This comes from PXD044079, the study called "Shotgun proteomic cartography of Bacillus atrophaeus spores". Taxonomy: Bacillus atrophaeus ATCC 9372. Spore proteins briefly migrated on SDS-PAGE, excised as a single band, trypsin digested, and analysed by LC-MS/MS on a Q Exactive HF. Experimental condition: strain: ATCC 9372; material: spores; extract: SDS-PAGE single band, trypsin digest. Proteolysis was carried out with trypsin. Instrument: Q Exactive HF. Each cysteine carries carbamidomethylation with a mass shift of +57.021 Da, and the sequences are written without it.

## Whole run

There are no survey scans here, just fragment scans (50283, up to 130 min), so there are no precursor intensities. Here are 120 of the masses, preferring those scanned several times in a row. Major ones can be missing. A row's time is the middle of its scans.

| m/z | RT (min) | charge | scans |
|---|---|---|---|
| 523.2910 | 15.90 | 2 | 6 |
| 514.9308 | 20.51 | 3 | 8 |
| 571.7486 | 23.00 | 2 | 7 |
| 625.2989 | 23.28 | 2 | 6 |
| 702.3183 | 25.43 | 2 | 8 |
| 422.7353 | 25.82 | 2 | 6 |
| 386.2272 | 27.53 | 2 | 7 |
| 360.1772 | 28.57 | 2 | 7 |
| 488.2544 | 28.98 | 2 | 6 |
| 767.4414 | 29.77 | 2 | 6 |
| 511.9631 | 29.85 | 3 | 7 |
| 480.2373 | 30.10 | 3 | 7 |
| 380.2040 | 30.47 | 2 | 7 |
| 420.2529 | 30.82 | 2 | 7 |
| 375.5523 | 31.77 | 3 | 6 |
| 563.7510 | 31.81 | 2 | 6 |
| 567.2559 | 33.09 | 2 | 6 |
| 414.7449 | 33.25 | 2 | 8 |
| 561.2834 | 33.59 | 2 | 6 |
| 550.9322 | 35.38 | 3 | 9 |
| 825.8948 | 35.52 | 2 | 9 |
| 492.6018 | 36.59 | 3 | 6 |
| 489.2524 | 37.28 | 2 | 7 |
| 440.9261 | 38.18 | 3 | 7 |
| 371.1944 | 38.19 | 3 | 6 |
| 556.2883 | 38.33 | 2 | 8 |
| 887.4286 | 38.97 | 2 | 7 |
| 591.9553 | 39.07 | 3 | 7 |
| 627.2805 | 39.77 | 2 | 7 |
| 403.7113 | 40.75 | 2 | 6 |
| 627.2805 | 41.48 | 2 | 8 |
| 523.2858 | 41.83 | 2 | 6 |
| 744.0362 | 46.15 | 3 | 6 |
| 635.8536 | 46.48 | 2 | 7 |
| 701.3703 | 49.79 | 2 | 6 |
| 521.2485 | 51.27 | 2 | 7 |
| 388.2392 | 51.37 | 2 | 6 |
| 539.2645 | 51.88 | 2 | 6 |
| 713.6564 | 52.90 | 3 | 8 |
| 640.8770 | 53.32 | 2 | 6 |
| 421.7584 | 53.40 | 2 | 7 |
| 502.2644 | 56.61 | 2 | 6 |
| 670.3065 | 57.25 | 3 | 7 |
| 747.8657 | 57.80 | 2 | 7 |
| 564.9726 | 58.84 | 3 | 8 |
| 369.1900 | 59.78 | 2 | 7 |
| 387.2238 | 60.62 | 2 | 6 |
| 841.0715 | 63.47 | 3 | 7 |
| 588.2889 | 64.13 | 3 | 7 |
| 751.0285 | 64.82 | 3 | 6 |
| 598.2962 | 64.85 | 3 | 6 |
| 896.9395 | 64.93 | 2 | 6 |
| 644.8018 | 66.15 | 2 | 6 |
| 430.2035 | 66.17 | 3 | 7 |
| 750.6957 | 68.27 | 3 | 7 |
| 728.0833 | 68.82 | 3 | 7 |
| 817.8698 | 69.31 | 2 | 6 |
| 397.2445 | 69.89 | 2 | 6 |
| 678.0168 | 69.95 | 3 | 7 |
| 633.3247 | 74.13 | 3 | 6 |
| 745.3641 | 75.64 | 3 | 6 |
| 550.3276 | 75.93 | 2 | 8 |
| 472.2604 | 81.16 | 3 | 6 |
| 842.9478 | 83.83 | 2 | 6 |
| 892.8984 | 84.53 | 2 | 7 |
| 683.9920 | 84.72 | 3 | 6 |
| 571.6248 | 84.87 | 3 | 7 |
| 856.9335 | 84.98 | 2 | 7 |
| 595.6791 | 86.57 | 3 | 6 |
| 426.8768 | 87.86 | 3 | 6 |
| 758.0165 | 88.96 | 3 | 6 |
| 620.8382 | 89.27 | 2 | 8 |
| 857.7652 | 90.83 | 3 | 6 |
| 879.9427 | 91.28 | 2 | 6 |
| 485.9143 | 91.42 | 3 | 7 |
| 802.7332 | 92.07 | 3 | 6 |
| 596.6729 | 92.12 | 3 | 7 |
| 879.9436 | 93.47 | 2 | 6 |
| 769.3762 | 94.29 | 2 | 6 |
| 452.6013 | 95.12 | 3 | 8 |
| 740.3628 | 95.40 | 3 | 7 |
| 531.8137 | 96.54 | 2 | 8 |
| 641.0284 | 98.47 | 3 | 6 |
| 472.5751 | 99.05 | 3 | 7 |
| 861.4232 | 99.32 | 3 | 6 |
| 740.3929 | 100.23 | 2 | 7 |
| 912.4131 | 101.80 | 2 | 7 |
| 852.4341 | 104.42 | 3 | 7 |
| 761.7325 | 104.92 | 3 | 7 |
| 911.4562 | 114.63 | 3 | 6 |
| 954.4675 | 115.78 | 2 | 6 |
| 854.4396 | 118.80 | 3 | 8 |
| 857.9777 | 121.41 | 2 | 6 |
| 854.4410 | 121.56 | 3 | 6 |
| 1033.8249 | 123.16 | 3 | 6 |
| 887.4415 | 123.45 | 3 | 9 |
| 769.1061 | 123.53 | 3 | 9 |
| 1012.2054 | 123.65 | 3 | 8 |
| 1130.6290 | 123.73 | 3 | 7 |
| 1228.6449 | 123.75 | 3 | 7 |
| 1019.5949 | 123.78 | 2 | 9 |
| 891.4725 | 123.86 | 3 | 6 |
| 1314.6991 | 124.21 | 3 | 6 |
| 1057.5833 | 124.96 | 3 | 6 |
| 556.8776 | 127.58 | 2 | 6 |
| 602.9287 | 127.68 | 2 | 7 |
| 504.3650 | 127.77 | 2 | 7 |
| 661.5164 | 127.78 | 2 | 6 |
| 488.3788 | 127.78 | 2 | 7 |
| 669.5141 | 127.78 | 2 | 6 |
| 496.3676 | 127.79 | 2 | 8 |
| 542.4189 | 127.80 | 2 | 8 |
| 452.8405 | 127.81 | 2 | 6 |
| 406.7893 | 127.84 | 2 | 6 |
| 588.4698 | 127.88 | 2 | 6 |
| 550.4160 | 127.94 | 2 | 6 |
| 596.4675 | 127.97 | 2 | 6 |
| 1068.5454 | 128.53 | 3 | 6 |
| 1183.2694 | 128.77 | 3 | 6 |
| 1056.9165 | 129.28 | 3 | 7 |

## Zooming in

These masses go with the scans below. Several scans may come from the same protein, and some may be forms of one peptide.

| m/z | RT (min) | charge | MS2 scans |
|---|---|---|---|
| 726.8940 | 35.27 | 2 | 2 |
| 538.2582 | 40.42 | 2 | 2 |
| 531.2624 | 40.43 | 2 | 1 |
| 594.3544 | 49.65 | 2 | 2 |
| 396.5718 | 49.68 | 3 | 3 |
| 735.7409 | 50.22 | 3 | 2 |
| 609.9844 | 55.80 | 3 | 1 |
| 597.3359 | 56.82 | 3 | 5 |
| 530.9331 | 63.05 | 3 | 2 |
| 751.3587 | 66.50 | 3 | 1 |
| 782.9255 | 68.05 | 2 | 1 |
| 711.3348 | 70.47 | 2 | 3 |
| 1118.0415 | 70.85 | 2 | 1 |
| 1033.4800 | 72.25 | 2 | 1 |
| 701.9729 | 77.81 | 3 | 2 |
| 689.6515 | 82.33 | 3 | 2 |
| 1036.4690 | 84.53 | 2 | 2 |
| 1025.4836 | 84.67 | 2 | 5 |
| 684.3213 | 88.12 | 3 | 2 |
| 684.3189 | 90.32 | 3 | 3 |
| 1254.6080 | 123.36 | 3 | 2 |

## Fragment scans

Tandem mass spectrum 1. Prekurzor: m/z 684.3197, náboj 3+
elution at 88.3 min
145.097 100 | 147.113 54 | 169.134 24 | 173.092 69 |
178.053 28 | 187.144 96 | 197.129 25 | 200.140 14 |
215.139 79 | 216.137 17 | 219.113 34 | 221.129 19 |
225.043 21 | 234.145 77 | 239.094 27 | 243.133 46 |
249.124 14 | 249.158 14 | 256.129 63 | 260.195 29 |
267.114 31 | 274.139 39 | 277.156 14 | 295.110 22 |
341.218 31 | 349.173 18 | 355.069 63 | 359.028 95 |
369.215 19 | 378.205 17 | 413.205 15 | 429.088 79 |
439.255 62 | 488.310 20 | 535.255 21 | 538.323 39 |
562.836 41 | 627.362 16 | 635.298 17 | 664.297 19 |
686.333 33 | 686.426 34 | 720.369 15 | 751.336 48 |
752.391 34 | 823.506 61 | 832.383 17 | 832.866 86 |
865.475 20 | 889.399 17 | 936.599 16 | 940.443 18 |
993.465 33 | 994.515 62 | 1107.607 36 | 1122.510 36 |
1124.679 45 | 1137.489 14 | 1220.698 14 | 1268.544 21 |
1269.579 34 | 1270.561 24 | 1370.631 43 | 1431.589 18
Assigned peaks:
ion	m/z
a2	145.097
y13++	832.866
y2	234.145
b2	173.092
b3-H2O	256.129
y1	147.113
y12++	751.336
y11	1370.631
b3	274.139
y9	1122.510
y10	1269.579
y8	993.465
y4	535.255
b4-H2O	369.215
y5	664.297
y3	349.173
int. TIY	378.205
y10++	635.298
y2-H2O	216.137
y14++	889.399
Suggested sequence: TATIYMTFENSKEWN(+0.98)SK (99%)

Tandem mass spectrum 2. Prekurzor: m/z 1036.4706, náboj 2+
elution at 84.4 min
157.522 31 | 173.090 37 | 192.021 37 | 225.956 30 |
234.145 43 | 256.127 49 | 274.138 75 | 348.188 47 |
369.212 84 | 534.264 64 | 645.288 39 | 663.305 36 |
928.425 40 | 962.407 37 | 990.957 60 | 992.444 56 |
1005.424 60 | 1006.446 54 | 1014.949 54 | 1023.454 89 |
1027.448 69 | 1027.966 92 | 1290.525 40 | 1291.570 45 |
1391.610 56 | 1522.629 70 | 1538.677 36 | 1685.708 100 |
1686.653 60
Compared with scan 1, the neutral mass is about 20.99 Da heavier. The peaks in common include scan 1's b2, b3 and y2. Shifted by that mass: that scan's y11 to 1391.610.
Assigned peaks:
ion	m/z
y13	1685.708
prec-NH3++	1027.966
b4-H2O	369.212
b3	274.138
y12	1522.629
prec-H2O++	1027.448
y4	534.264
y11	1391.610
b3-H2O	256.127
y3	348.188
y2	234.145
y5-H2O	645.288
b2	173.090
y5	663.305
b13	1538.677
Suggested sequence: TATIYMTFENSKEWNSK, carrying a sodium ion in place of a proton (+21.982 Da) at an undetermined site (90%)

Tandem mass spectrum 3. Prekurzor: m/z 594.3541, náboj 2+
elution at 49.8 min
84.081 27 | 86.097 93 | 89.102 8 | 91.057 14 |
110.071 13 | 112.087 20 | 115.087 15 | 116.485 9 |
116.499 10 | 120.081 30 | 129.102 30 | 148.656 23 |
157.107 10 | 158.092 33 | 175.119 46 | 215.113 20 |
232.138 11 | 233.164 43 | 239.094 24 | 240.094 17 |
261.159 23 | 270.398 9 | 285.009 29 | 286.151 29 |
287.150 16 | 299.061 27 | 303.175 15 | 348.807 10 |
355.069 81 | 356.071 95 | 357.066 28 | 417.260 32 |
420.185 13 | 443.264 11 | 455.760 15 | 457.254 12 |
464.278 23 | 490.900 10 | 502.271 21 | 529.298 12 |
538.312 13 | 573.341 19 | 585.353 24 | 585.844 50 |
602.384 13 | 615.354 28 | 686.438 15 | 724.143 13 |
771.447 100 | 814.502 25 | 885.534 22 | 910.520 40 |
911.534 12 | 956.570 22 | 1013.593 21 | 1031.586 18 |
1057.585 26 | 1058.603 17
Assigned peaks:
ion	m/z
y8	771.447
imm. L/I	86.097
prec-NH3++	585.844
y1	175.119
a2	233.164
y9-NH3	910.520
y1-NH3	158.092
b3	417.260
imm. F	120.081
y3-NH3	286.151
y6	615.354
y10-NH3	1057.585
b7	814.502
prec-H2O++	585.353
y9++	464.278
b2	261.159
b8	885.534
b9	956.570
b10	1013.593
y5	502.271
imm. R-NH3	112.087
y2-NH3	215.113
b5	573.341
y9-NH3++	455.760
b6	686.438
y3	303.175
b4-NH3	457.254
y10-NH3++	529.298
y2	232.138
b8++	443.264
y1-H2O	157.107
Suggested sequence: IFRGVIQAAGR (99%)

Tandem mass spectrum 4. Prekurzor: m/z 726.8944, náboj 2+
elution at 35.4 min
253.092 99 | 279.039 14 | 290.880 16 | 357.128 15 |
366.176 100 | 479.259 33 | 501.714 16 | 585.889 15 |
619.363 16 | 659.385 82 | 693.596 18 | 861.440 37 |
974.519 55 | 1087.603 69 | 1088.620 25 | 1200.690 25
Assigned peaks:
ion	m/z
b3	366.176
b2	253.092
y6	659.385
y10	1087.603
y9	974.519
y8	861.440
b4	479.259
y11	1200.690
Suggested sequence: DHIIISDPKTGTR (90%)

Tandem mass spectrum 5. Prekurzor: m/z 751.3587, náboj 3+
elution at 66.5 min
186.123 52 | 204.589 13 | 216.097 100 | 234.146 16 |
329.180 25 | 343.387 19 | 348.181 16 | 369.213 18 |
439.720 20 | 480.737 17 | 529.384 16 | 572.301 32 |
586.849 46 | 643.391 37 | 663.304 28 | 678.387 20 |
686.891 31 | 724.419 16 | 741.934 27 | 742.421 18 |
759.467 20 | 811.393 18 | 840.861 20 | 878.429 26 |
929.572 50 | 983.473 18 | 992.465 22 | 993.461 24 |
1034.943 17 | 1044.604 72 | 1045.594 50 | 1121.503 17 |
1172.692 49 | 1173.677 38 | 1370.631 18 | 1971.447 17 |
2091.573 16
Against scan 1, the neutral mass is about 201.12 Da heavier. The peaks in common include scan 1's y2, y8 and y11.
Assigned peaks:
ion	m/z
b2	186.123
y5	663.304
y7	878.429
y8	993.461
y13++	840.861
y7++	439.720
b9	983.473
y11	1370.631
y2	234.146
y3	348.181
Suggested sequence: GKTATIYM(+15.99)TFEN(+0.98)SKEWNSK (98%)

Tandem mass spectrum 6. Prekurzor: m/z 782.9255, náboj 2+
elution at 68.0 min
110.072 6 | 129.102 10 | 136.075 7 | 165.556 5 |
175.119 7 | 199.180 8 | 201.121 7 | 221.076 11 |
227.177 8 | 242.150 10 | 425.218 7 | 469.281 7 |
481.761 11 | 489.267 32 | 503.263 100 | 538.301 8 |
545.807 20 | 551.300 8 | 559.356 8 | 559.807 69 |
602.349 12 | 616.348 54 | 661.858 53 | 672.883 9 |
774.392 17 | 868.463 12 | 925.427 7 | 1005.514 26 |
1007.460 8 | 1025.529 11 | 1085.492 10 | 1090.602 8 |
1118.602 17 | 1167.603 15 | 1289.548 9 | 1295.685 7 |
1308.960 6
Assigned peaks:
ion	m/z
b10++	503.263
b11++	559.807
b12++	616.348
b10	1005.514
b11	1118.602
y11	1167.603
b9	868.463
y9	1025.529
y2	221.076
int. IQ	242.150
a2	129.102
b13++	672.883
int. II-CO	199.180
a11	1090.602
int. II	227.177
b11-NH3++	551.300
int. IS	201.121
b5	469.281
y12	1295.685
imm. H	110.072
Suggested sequence: GVIQAAGRDHIIISD (99%)

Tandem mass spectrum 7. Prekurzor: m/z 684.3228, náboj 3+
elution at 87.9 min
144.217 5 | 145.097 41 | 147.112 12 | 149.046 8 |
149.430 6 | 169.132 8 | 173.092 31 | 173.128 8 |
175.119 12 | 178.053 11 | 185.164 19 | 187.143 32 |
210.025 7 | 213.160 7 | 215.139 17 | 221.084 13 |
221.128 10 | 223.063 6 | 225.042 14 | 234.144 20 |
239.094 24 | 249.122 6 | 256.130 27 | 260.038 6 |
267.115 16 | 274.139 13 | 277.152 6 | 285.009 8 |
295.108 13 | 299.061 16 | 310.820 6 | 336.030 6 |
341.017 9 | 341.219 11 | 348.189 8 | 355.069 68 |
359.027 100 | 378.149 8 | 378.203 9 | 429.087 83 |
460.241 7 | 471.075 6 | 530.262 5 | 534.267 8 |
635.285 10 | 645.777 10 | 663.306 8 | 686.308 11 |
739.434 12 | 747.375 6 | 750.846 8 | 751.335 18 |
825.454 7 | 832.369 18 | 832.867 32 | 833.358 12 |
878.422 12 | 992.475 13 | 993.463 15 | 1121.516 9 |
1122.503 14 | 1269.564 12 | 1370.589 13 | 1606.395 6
Same precursor as scan 1 and at about the same time. A modification may sit on another residue here, which would move the fragments between the two sites. Shared peaks include that scan's y1, y2, y8, y9, y10, y10++, y12++ and y13++.
Assigned peaks:
ion	m/z
a2	145.097
y13++	832.867
b2	173.092
b3-H2O	256.130
y2	234.144
y12++	751.335
y8	993.463
y9	1122.503
b3	274.139
y1	147.112
y10	1269.564
y7	878.422
b12-NH3++	686.308
y10++	635.285
int. TIY	378.203
y4	534.267
y5	663.306
y3	348.189
Suggested sequence: TATIYMTFEN(+0.98)SKEWNSK (95%)

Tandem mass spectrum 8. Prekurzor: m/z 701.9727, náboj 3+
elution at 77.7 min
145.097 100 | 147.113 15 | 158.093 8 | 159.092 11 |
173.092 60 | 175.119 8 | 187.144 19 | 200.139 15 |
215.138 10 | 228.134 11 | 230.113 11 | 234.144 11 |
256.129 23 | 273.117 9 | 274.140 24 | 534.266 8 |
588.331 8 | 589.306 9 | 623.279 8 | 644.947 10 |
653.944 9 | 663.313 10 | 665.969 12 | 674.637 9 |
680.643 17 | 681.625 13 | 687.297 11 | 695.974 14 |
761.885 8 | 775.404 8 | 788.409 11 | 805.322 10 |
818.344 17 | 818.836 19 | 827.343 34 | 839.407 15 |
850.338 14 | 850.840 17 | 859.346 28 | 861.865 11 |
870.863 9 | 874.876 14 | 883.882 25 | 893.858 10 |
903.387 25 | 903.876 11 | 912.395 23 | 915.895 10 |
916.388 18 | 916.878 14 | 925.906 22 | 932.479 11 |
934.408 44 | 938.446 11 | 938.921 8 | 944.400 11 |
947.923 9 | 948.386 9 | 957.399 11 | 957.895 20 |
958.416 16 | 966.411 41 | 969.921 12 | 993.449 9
Assigned peaks:
ion	m/z
a2	145.097
b2	173.092
y15-CH4SO++	934.408
y15++	966.411
y13-CH4SO++	827.343
y13++	859.346
y14-CH4SO++	883.882
b3	274.140
b3-H2O	256.129
y15-NH3++	957.895
int. TI-CO	187.144
y7	916.388
prec-CH4SO+++	680.643
y13-NH3++	850.840
y1	147.113
y13-H2O++	850.338
prec-H2O+++	695.974
imm. W	159.092
y15-H2O++	957.399
y2	234.144
int. TI	215.138
y14++	915.895
y4	534.266
Suggested sequence: TATIYM(+15.99)TFENSKEWNSK, carrying a calcium ion in place of two protons (+37.947 Da) at an undetermined site (40%)

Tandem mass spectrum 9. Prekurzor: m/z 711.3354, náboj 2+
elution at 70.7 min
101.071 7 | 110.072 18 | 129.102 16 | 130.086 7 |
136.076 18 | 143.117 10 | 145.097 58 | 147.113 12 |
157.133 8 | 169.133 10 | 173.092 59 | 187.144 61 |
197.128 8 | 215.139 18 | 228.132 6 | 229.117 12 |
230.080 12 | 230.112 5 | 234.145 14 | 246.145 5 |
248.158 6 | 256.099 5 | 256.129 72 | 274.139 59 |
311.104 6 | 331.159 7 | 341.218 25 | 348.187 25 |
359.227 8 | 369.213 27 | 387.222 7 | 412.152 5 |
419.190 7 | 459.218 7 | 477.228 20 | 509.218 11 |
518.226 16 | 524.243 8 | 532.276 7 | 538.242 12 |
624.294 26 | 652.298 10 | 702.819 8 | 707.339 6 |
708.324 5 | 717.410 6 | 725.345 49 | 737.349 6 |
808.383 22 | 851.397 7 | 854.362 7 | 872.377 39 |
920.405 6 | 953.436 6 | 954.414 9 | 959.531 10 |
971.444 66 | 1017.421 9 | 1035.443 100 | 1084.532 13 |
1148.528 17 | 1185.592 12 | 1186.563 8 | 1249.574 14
Compared with scan 1, the neutral mass is about 629.28 Da lighter. The peaks in common include scan 1's b2, b3, y1 and y2. Moved by the same mass, divided by the ion's charge: scan 1's y13++ to 518.226 (y8++ here).
Assigned peaks:
ion	m/z
y8	1035.443
b3-H2O	256.129
y8-CH4SO	971.444
int. TI-CO	187.144
b2	173.092
b3	274.139
a2	145.097
y6	725.345
y7	872.377
b4-H2O	369.213
y5	624.294
y3	348.187
y7-CH4SO	808.383
y4	477.228
imm. Y	136.076
int. TI	215.139
y9	1148.528
y8++	518.226
y1-H2O	129.102
y10	1249.574
y2	234.145
y9-CH4SO	1084.532
y1	147.113
y8-H2O++	509.218
y11-NH3++	652.298
prec-NH3++	702.819
a4	359.227
int. TI-H2O	197.128
y3-NH3	331.159
y4-H2O	459.218
y1-NH3	130.086
y7-H2O	854.362
b5-H2O	532.276
b4	387.222
y6-H2O	707.339
int. YM(+15.99)	311.104
y6-NH3	708.324
int. YM(+15.99)T	412.152
a3	246.145
Suggested sequence: TATIYM(+15.99)TFENSK (99%)

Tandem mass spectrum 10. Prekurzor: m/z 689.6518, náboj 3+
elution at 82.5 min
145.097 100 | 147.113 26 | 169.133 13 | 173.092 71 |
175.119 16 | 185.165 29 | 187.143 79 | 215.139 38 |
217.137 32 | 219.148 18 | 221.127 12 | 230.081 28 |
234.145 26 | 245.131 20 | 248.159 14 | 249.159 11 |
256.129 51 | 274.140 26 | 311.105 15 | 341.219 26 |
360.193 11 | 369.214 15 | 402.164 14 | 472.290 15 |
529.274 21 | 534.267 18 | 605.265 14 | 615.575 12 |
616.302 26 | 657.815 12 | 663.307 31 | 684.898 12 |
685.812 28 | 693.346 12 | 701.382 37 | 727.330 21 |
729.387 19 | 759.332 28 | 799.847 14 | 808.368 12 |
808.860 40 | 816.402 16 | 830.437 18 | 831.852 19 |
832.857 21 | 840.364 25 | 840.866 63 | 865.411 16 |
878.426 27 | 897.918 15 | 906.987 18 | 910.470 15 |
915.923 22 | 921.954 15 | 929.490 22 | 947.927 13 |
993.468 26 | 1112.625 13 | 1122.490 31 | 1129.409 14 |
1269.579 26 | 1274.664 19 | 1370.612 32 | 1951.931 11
Compared with scan 7, the neutral mass is about 15.99 Da heavier. Shared peaks include that scan's y1, y2, y4, y5, y7, y8, y9 and y10. Moved by the same mass, divided by the ion's charge: that scan's y12++ to 759.332, y13++ to 840.866.
Assigned peaks:
ion	m/z
a2	145.097
int. TI-CO	187.143
b2	173.092
y13++	840.866
b3-H2O	256.129
y13-CH4SO++	808.860
int. TI	215.139
y11	1370.612
y5	663.307
y9	1122.490
y12++	759.332
y11++	685.812
y7	878.426
y2	234.145
y10	1269.579
b3	274.140
y8	993.468
y1	147.113
y12-CH4SO++	727.330
y13-H2O++	831.852
y4	534.267
b4-H2O	369.214
int. YM(+15.99)	311.105
y15++	947.927
Suggested sequence: TATIYM(+15.99)TFEN(+0.98)SKEWNSK (99%)

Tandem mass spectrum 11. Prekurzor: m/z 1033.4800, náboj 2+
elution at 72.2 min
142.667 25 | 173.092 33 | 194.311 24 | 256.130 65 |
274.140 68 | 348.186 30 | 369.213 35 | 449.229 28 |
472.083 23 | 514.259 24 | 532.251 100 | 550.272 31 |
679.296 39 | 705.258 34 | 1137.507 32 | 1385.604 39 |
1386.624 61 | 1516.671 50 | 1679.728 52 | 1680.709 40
Compared with scan 9, the neutral mass is about 644.29 Da heavier. Recurring here: that scan's b2, b3 and y3. Moved by the same mass: that scan's y7 to 1516.671 (y12 here), y8 to 1679.728 (y13 here).
Assigned peaks:
ion	m/z
b3	274.140
b3-H2O	256.130
b12-NH3	1386.624
y13	1679.728
y12	1516.671
b4-H2O	369.213
b2	173.092
y3	348.186
Suggested sequence: TATIYM(+15.99)TFENSKEWNSK (65%) / TATIYMTFENSKEW(+15.99)NSK (25%)
The doubt is over which residue is modified.

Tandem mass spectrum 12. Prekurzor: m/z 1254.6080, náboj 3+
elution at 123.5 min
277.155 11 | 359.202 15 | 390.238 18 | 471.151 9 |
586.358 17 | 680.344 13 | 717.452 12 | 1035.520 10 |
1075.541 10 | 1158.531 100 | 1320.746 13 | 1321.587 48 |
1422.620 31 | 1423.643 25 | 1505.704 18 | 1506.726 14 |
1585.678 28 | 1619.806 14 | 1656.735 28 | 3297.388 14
Assigned peaks:
ion	m/z
y10	1158.531
y11	1321.587
y12	1422.620
y13	1585.678
y14	1656.735
b3	390.238
b5-H2O	586.358
y3	359.202
y6	680.344
b6	717.452
b2	277.155
Suggested sequence: YLLLTIYLDYVTFDEEIAYTYPYSMASYSPR picked at isotope +1 (90%)

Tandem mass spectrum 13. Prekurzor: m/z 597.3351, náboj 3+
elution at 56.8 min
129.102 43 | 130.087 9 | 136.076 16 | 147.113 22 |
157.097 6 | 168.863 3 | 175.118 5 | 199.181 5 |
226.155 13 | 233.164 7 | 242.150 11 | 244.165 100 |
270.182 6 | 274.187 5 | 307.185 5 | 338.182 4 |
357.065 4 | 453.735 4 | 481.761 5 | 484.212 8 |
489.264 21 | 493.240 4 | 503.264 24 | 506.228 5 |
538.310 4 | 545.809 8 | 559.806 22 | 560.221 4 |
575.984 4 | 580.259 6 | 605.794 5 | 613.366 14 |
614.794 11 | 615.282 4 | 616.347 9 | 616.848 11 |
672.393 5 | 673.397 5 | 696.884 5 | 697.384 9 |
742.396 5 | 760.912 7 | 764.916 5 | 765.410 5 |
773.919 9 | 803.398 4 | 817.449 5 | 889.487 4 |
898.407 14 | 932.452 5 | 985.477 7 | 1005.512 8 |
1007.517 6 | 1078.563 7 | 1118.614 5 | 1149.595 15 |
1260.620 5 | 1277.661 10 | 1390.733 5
Relative to scan 6, the neutral mass is about 225.15 Da heavier. Shared peaks include that scan's b10, b10++, b11, b11++ and b12++.
Assigned peaks:
ion	m/z
y2	244.165
a2	129.102
b10++	503.264
y1	147.113
b11++	559.806
y2-H2O	226.155
int. IQ	242.150
y11-H2O++	616.848
b15++	773.919
b12++	616.347
y1-NH3	130.087
b10	1005.512
y14++	760.912
b3	270.182
b2	157.097
y15++	817.449
b15-NH3++	765.410
y6	672.393
y13++	696.884
b11	1118.614
b15-H2O++	764.916
Suggested sequence: GVIQAAGRDHIIISDPK (99%)

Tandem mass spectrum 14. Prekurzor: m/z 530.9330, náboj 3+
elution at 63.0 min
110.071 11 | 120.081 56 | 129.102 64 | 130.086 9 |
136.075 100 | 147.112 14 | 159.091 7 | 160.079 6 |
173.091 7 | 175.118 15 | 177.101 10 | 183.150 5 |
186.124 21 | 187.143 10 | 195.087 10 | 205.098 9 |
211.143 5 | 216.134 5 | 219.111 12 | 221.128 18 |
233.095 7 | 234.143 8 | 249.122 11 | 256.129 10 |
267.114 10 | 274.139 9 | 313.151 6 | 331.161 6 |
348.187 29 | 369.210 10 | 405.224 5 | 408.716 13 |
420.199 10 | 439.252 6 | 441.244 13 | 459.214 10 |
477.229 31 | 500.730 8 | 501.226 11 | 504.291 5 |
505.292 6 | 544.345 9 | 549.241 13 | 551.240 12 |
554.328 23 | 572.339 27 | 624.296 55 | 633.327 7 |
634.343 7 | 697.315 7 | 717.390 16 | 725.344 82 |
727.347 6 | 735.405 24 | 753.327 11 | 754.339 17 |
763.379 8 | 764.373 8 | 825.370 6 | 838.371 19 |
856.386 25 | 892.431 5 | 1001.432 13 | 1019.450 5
Against scan 9, the neutral mass is about 169.12 Da heavier. Recurring here: scan 9's y1, y2, y3, y4, y5 and y6.
Assigned peaks:
ion	m/z
imm. Y	136.075
y6	725.344
y1-H2O	129.102
imm. F	120.081
y5	624.296
y4	477.229
y3	348.187
b6	572.339
y7	856.386
b7	735.405
b6-H2O	554.328
b2	186.124
y7-H2O	838.371
b5-H2O++	221.128
b7-H2O	717.390
y1	147.112
b5-H2O	441.244
y8-H2O	1001.432
int. TF	249.122
y8-H2O++	501.226
int. TAT-H2O	256.129
y4-H2O	459.214
int. TAT	274.139
a6	544.345
y1-NH3	130.086
int. MT-CO	205.098
y2	234.143
int. MT	233.095
int. TA	173.091
y3-NH3	331.161
y8	1019.450
y2-H2O	216.134
Suggested sequence: GKTATIYMTFENSK (99%)

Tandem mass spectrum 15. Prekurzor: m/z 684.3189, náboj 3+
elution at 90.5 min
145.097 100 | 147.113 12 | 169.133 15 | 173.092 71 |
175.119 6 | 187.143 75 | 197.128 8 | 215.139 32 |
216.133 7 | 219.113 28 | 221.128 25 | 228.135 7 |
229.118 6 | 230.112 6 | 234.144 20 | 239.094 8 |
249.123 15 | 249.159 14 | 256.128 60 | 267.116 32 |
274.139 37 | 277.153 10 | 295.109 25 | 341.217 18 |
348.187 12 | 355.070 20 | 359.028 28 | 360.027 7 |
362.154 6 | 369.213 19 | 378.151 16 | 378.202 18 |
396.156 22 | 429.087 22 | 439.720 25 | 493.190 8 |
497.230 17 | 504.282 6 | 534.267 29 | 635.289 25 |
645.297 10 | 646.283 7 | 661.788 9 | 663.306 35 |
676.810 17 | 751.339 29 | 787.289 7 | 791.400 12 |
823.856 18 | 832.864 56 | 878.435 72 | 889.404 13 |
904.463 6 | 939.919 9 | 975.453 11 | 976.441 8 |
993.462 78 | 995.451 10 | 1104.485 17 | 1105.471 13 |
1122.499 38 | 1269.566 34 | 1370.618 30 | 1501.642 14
The same precursor as scan 1, but 2 min later. A modification may sit on another residue here, which would move the fragments between the two sites. The peaks in common include scan 1's y8, y9, y10, y10++, y11, y12++, y13++ and y14++.
Assigned peaks:
ion	m/z
a2	145.097
y8	993.462
int. TI-CO	187.143
y7	878.435
b2	173.092
b3-H2O	256.128
y13++	832.864
y9	1122.499
b3	274.139
y5	663.306
y10	1269.566
int. YM-CO	267.116
int. TI	215.139
y11	1370.618
y4	534.267
y12++	751.339
y7++	439.720
y10++	635.289
int. YM	295.109
int. TF-CO	221.128
int. YMT	396.156
y2	234.144
b4-H2O	369.213
y13-H2O++	823.856
int. TIY	378.202
y8++	497.230
y11-H2O++	676.810
y9-H2O	1104.485
int. TF	249.123
y12	1501.642
int. IY-CO	249.159
y9-NH3	1105.471
y14++	889.404
y6	791.400
y1	147.113
y3	348.187
y16++	975.453
int. IY	277.153
y5-H2O	645.297
y15++	939.919
int. TFEN(+0.98)	493.190
y8-NH3	976.441
int. TI-H2O	197.128
y2-H2O	216.133
y5-NH3	646.283
Suggested sequence: TATIYMTFEN(+0.98)SKEWNSK (99%)

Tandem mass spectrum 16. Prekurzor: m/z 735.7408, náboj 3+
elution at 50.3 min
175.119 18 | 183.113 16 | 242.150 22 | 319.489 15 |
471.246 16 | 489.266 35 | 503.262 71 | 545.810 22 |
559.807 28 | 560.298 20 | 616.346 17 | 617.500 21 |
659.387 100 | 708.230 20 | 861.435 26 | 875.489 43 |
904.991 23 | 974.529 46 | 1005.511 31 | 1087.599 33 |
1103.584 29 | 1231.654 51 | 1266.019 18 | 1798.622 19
Compared with scan 13, this peptide measures about 415.22 Da heavier. Recurring here: that scan's b10, b10++, b11++ and b12++. Moved by the same mass: that scan's y2 to 659.387 (y6 here), y6 to 1087.599 (y10 here).
Assigned peaks:
ion	m/z
y6	659.387
b10++	503.262
y9	974.529
y10	1087.599
b10	1005.511
b11++	559.807
y8	861.435
int. IQ	242.150
y1	175.119
b12++	616.346
Suggested sequence: GVIQAAGRDHIIISDPKTGTR (90%)

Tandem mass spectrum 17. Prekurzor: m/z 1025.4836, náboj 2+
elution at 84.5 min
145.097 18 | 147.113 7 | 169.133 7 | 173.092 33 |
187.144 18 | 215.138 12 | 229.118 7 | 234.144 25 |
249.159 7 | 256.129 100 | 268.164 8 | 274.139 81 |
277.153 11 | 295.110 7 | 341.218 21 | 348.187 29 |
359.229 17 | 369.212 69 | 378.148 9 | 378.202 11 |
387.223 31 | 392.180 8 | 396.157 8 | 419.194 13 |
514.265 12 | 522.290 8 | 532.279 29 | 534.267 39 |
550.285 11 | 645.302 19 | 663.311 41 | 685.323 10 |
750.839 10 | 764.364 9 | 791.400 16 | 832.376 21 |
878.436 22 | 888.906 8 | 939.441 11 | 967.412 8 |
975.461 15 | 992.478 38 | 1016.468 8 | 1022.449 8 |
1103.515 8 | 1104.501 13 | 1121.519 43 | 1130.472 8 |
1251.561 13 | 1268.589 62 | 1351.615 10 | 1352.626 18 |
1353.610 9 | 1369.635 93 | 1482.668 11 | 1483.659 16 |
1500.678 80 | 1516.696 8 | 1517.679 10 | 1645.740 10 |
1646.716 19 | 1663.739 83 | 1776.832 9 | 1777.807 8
Against scan 15, the neutral mass is about 0.98 Da lighter. The peaks in common include that scan's b3, y1, y2, y3, y4, y5, y6 and y7. Moved by the same mass: that scan's y8 to 992.478, y9 to 1121.519, y10 to 1268.589, y11 to 1369.635, y12 to 1500.678.
Assigned peaks:
ion	m/z
b3-H2O	256.129
y11	1369.635
y13	1663.739
b3	274.139
y12	1500.678
b4-H2O	369.212
y10	1268.589
y9	1121.519
y5	663.311
y4	534.267
y8	992.478
b2	173.092
b4	387.223
y3	348.187
b5-H2O	532.279
y2	234.144
y7	878.436
y13++	832.376
y5-H2O	645.302
y13-NH3	1646.716
int. TI-CO	187.144
a2	145.097
a4	359.229
y12-NH3	1483.659
y6	791.400
y10-NH3	1251.561
y9-NH3	1104.501
int. TI	215.138
y15++	939.441
y12-H2O	1482.668
b5	550.285
int. IY	277.153
int. TIY	378.202
y12++	750.839
y11-H2O	1351.615
y13-H2O	1645.740
y11++	685.323
b7-H2O	764.364
y14	1776.832
int. YMT-H2O	378.148
y9-H2O	1103.515
b13	1516.696
prec-H2O++	1016.468
a5	522.290
int. YMT	396.157
y1	147.113
int. YM	295.110
int. IY-CO	249.159
Suggested sequence: TATIYMTFENSKEWNSK (99%)

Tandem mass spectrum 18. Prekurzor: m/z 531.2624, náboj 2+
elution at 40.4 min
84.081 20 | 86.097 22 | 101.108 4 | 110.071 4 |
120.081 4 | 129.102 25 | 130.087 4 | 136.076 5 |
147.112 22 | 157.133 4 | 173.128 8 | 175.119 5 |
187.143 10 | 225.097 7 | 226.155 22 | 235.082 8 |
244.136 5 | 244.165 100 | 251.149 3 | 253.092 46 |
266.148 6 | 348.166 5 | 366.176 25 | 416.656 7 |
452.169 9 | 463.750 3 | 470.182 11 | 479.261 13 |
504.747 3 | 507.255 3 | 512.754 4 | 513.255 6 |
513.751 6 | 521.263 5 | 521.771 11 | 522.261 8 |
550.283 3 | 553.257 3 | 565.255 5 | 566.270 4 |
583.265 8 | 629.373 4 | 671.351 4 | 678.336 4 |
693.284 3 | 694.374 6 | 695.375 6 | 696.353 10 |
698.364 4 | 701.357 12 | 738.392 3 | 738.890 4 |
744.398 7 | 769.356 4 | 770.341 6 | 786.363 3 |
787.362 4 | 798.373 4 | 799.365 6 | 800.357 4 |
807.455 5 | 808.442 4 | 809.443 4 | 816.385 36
Compared with scan 4, the neutral mass is about 391.26 Da lighter. Shared peaks include that scan's b2, b3 and b4. Moved by the same mass: that scan's y8 to 470.182 (y4 here), y9 to 583.265 (y5 here), y10 to 696.353 (y6 here).
Assigned peaks:
ion	m/z
y2	244.165
b2	253.092
b3	366.176
y1-H2O	129.102
y2-H2O	226.155
imm. L/I	86.097
y1	147.112
imm. K-NH3	84.081
b4	479.261
y4	470.182
y6	696.353
y4-H2O	452.169
b2-H2O	235.082
y5	583.265
prec-H2O++	522.261
a2	225.097
y5-H2O	565.255
b3-H2O	348.166
imm. K	101.108
b7-H2O	800.357
imm. H	110.071
y6-H2O	678.336
y1-NH3	130.087
int. HI	251.149
Suggested sequence: DHIIISDPK with an aluminium ion in place of three protons (+23.958 Da) (unlocalised) (90%)

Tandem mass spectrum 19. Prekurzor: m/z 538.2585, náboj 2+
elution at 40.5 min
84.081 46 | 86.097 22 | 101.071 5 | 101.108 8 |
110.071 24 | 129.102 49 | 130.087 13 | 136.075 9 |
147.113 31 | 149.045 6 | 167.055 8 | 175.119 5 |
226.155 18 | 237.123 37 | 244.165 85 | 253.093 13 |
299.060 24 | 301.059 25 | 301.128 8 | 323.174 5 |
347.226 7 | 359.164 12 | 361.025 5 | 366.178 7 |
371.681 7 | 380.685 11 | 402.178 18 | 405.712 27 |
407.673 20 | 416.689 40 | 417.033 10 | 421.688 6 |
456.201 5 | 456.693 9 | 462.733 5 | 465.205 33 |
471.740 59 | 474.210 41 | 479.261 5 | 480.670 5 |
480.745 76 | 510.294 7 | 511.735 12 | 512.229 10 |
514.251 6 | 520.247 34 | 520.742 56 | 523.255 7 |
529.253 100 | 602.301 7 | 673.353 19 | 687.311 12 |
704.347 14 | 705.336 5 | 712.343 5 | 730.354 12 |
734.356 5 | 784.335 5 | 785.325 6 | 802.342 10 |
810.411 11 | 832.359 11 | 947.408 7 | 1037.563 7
Relative to scan 18, this peptide measures about 13.99 Da heavier. Shared peaks include scan 18's b2, b3, b4, y1 and y2.
Assigned peaks:
ion	m/z
prec-H2O++	529.253
y2	244.165
y8++	480.745
y8-H2O++	471.740
y1-H2O	129.102
imm. K-NH3	84.081
b8++	465.205
y1	147.113
imm. H	110.071
imm. L/I	86.097
b7-H2O++	407.673
y2-H2O	226.155
y1-NH3	130.087
b2	253.093
imm. K	101.108
b3	366.178
b8-H2O++	456.201
b4	479.261
Suggested sequence: DHIIISDPK + a calcium ion in place of two protons (+37.947 Da) (site open) (90%)

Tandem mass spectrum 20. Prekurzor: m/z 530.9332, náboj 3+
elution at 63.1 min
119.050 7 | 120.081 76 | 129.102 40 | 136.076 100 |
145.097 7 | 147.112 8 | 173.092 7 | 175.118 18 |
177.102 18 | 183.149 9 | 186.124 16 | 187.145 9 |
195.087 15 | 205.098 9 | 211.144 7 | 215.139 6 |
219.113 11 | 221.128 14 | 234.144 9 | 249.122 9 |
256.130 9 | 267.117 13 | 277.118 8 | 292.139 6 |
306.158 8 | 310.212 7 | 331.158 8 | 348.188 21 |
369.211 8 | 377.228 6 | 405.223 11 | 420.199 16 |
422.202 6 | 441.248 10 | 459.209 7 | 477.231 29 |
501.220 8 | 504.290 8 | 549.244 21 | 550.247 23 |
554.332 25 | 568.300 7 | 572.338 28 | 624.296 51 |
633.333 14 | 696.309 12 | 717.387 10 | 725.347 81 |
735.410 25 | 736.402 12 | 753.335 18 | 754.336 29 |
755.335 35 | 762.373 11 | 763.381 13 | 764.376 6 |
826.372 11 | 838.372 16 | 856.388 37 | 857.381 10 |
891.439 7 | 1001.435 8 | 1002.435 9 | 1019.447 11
The same precursor as scan 14 and at about the same time. Shared peaks include scan 14's y1, y2, y3, y4, y5, y6, y7 and y8.
Assigned peaks:
ion	m/z
imm. Y	136.076
y6	725.347
imm. F	120.081
y5	624.296
y1-H2O	129.102
y7	856.388
y4	477.231
b6	572.338
b6-H2O	554.332
b7	735.410
y3	348.188
b2	186.124
y7-H2O	838.372
b5-H2O++	221.128
y8	1019.447
b7-H2O	717.387
b5-H2O	441.248
y2	234.144
int. TI-CO	187.145
int. TF	249.122
y8-NH3	1002.435
y3-NH3	331.158
int. FE	277.118
y8-H2O	1001.435
y8-H2O++	501.220
y1	147.112
int. TA	173.092
int. TA-CO	145.097
int. TI	215.139
Suggested sequence: GKTATIYMTFENSK (99%)

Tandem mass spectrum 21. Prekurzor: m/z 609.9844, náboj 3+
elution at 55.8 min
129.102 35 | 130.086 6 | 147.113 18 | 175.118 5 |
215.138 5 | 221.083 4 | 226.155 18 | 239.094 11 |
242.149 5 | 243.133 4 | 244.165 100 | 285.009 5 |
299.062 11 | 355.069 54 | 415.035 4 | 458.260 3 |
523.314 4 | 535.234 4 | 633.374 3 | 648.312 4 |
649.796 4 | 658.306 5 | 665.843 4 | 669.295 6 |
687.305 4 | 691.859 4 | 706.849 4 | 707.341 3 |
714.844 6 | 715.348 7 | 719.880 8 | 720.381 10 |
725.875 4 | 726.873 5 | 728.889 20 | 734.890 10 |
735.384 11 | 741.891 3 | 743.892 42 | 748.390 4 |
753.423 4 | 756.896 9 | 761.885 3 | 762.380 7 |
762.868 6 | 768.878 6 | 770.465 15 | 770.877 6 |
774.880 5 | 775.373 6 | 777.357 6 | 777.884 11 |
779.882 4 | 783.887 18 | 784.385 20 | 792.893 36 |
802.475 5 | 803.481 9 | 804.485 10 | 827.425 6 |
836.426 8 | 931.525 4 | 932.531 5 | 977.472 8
Assigned peaks: none
Suggested sequence: no peptide assigned

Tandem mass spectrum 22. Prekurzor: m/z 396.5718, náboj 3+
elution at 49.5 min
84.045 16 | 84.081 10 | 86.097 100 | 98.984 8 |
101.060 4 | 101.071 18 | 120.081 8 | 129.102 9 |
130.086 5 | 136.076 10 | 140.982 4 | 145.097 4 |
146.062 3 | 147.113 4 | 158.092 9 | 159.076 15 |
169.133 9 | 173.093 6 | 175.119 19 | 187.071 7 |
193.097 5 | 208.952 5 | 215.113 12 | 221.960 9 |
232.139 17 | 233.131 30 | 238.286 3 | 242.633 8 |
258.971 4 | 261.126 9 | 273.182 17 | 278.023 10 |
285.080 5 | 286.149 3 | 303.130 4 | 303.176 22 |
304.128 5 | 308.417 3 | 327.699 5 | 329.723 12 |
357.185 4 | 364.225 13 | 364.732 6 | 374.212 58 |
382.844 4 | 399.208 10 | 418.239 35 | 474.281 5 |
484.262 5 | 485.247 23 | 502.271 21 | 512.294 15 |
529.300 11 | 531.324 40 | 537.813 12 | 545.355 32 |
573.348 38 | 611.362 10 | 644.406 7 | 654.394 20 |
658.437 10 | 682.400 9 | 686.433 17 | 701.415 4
The same neutral mass as scan 3, in a different charge state and at about the same time. Shared peaks include that scan's b5, b6, y1, y2, y3 and y5.
Assigned peaks:
ion	m/z
imm. L/I	86.097
y4	374.212
b5	573.348
a5	545.355
y5-NH3	485.247
y3	303.176
y5	502.271
y1	175.119
imm. Q	101.071
y2	232.139
b6	686.433
imm. Q-NH3	84.045
y10++	537.813
y2-NH3	215.113
y10-NH3++	529.300
a6	658.437
y1-NH3	158.092
imm. F	120.081
b4	474.281
y4-NH3	357.185
y3-NH3	286.149
Suggested sequence: IFRGVIQAAGR (99%)

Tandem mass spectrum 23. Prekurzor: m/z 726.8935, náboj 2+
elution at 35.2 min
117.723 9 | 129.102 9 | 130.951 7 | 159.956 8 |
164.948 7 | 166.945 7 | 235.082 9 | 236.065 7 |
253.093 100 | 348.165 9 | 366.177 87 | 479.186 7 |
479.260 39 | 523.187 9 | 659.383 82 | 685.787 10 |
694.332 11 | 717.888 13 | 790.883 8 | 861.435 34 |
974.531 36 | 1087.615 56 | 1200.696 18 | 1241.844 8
Same precursor as scan 4 and at about the same time. Shared peaks include that scan's b2, b3, b4, y6, y8, y9, y10 and y11.
Assigned peaks:
ion	m/z
b2	253.093
b3	366.177
y6	659.383
y10	1087.615
b4	479.260
y9	974.531
y8	861.435
y11	1200.696
prec-H2O++	717.888
b3-H2O	348.165
b2-H2O	235.082
Suggested sequence: DHIIISDPKTGTR (90%)

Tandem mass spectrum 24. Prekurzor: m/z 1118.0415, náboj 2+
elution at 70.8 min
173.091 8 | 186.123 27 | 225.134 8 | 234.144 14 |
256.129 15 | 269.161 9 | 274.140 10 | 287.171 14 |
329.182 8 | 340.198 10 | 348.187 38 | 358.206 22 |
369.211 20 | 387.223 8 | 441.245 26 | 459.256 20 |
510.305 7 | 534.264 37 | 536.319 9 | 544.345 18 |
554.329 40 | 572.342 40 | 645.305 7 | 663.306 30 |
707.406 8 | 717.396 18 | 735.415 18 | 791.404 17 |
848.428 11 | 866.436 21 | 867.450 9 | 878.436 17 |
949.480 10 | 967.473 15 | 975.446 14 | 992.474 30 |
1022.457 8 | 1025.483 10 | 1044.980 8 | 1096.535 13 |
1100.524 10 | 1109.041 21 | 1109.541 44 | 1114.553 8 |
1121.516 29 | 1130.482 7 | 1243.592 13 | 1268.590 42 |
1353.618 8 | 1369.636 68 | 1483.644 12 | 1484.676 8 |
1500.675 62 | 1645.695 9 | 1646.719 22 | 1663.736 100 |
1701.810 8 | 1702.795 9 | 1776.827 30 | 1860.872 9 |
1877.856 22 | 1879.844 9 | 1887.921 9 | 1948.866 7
Relative to scan 17, the neutral mass is about 185.12 Da heavier. Shared peaks include that scan's y7, y8, y9, y10, y11, y12, y13 and y14. Moved by the same mass: scan 17's b2 to 358.206 (b4 here), b3 to 459.256 (b5 here), b4 to 572.342 (b6 here), b13 to 1701.810 (b15 here).
Assigned peaks:
ion	m/z
y13	1663.736
y11	1369.636
y12	1500.675
prec-NH3++	1109.541
y10	1268.590
b6-H2O	554.329
b6	572.342
y3	348.187
y4	534.264
y14	1776.827
y5	663.306
y8	992.474
y9	1121.516
b2	186.123
b5-H2O	441.245
y13-NH3	1646.719
y15	1877.856
b4	358.206
prec-H2O++	1109.041
b8	866.436
b5	459.256
a6	544.345
b7-H2O	717.396
y7	878.436
y6	791.404
int. TAT-H2O	256.129
y2	234.144
y8-NH3	975.446
b3	287.171
b10-H2O	1096.535
b11	1243.592
y12-NH3	1483.644
b8-H2O	848.428
y17++	1025.483
b9-H2O	949.480
int. TAT	274.140
b4-H2O	340.198
b3-H2O	269.161
int. TATI	387.223
b18++	1044.980
b15	1701.810
b10	1114.553
int. TA	173.091
y5-H2O	645.305
Suggested sequence: GKTATIYMTFENSKEWNSK (99%)

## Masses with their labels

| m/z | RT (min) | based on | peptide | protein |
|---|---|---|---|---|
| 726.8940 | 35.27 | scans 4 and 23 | DHIIISDPKTGTR | Spore coat protein GerQ (A0ABM5M289) |
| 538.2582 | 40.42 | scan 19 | DHIIISDPK with a calcium ion in place of two protons (+37.947 Da); the site is not settled | Spore coat protein GerQ (A0ABM5M289) |
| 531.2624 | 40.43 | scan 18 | DHIIISDPK with an aluminium ion in place of three protons (+23.958 Da); the site is not settled | Spore coat protein GerQ (A0ABM5M289) |
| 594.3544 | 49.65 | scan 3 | IFRGVIQAAGR | Spore coat protein GerQ (A0ABM5M289) |
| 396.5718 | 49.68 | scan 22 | IFRGVIQAAGR | Spore coat protein GerQ (A0ABM5M289) |
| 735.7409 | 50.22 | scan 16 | GVIQAAGRDHIIISDPKTGTR | Spore coat protein GerQ (A0ABM5M289) |
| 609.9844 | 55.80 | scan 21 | not assigned | - |
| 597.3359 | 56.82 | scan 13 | GVIQAAGRDHIIISDPK | Spore coat protein GerQ (A0ABM5M289) |
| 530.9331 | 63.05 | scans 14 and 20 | GKTATIYMTFENSK | Spore coat protein GerQ (A0ABM5M289) |
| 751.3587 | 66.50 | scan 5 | GKTATIYM(+15.99)TFEN(+0.98)SKEWNSK | Spore coat protein GerQ (A0ABM5M289) |
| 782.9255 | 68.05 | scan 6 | GVIQAAGRDHIIISD | Spore coat protein GerQ (A0ABM5M289) |
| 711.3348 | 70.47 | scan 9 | TATIYM(+15.99)TFENSK | Spore coat protein GerQ (A0ABM5M289) |
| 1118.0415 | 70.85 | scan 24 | GKTATIYMTFENSKEWNSK | Spore coat protein GerQ (A0ABM5M289) |
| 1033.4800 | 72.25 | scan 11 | TATIYM(+15.99)TFENSKEWNSK (site uncertain) | Spore coat protein GerQ (A0ABM5M289) |
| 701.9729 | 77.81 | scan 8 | TATIYM(+15.99)TFENSKEWNSK plus a calcium ion in place of two protons (+37.947 Da), site not determined (only a guess) | Spore coat protein GerQ (A0ABM5M289), if the peptide is right |
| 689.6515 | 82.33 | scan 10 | TATIYM(+15.99)TFEN(+0.98)SKEWNSK | Spore coat protein GerQ (A0ABM5M289) |
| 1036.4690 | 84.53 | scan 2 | TATIYMTFENSKEWNSK plus a sodium ion in place of a proton (+21.982 Da), site not determined | Spore coat protein GerQ (A0ABM5M289) |
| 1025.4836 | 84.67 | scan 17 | TATIYMTFENSKEWNSK | Spore coat protein GerQ (A0ABM5M289) |
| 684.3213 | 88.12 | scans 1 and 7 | TATIYMTFENSKEWN(+0.98)SK | Spore coat protein GerQ (A0ABM5M289) |
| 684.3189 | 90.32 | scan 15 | TATIYMTFEN(+0.98)SKEWNSK | Spore coat protein GerQ (A0ABM5M289) |
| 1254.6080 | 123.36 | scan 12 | YLLLTIYLDYVTFDEEIAYTYPYSMASYSPR picked at isotope +1 | Spore coat protein GerQ (A0ABM5M289) |

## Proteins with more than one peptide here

- Scans 1, 2, 3, 4, 5, 6, 7, 9, 10, 11, 12, 13, 14, 15, 16, 17, 18, 19, 20, 22, 23 and 24: 11 peptides of Spore coat protein GerQ (BATR1942_16855, A0ABM5M289). These scans cover residues 110-183 of its 183 residues. Scan 8 may belong here too.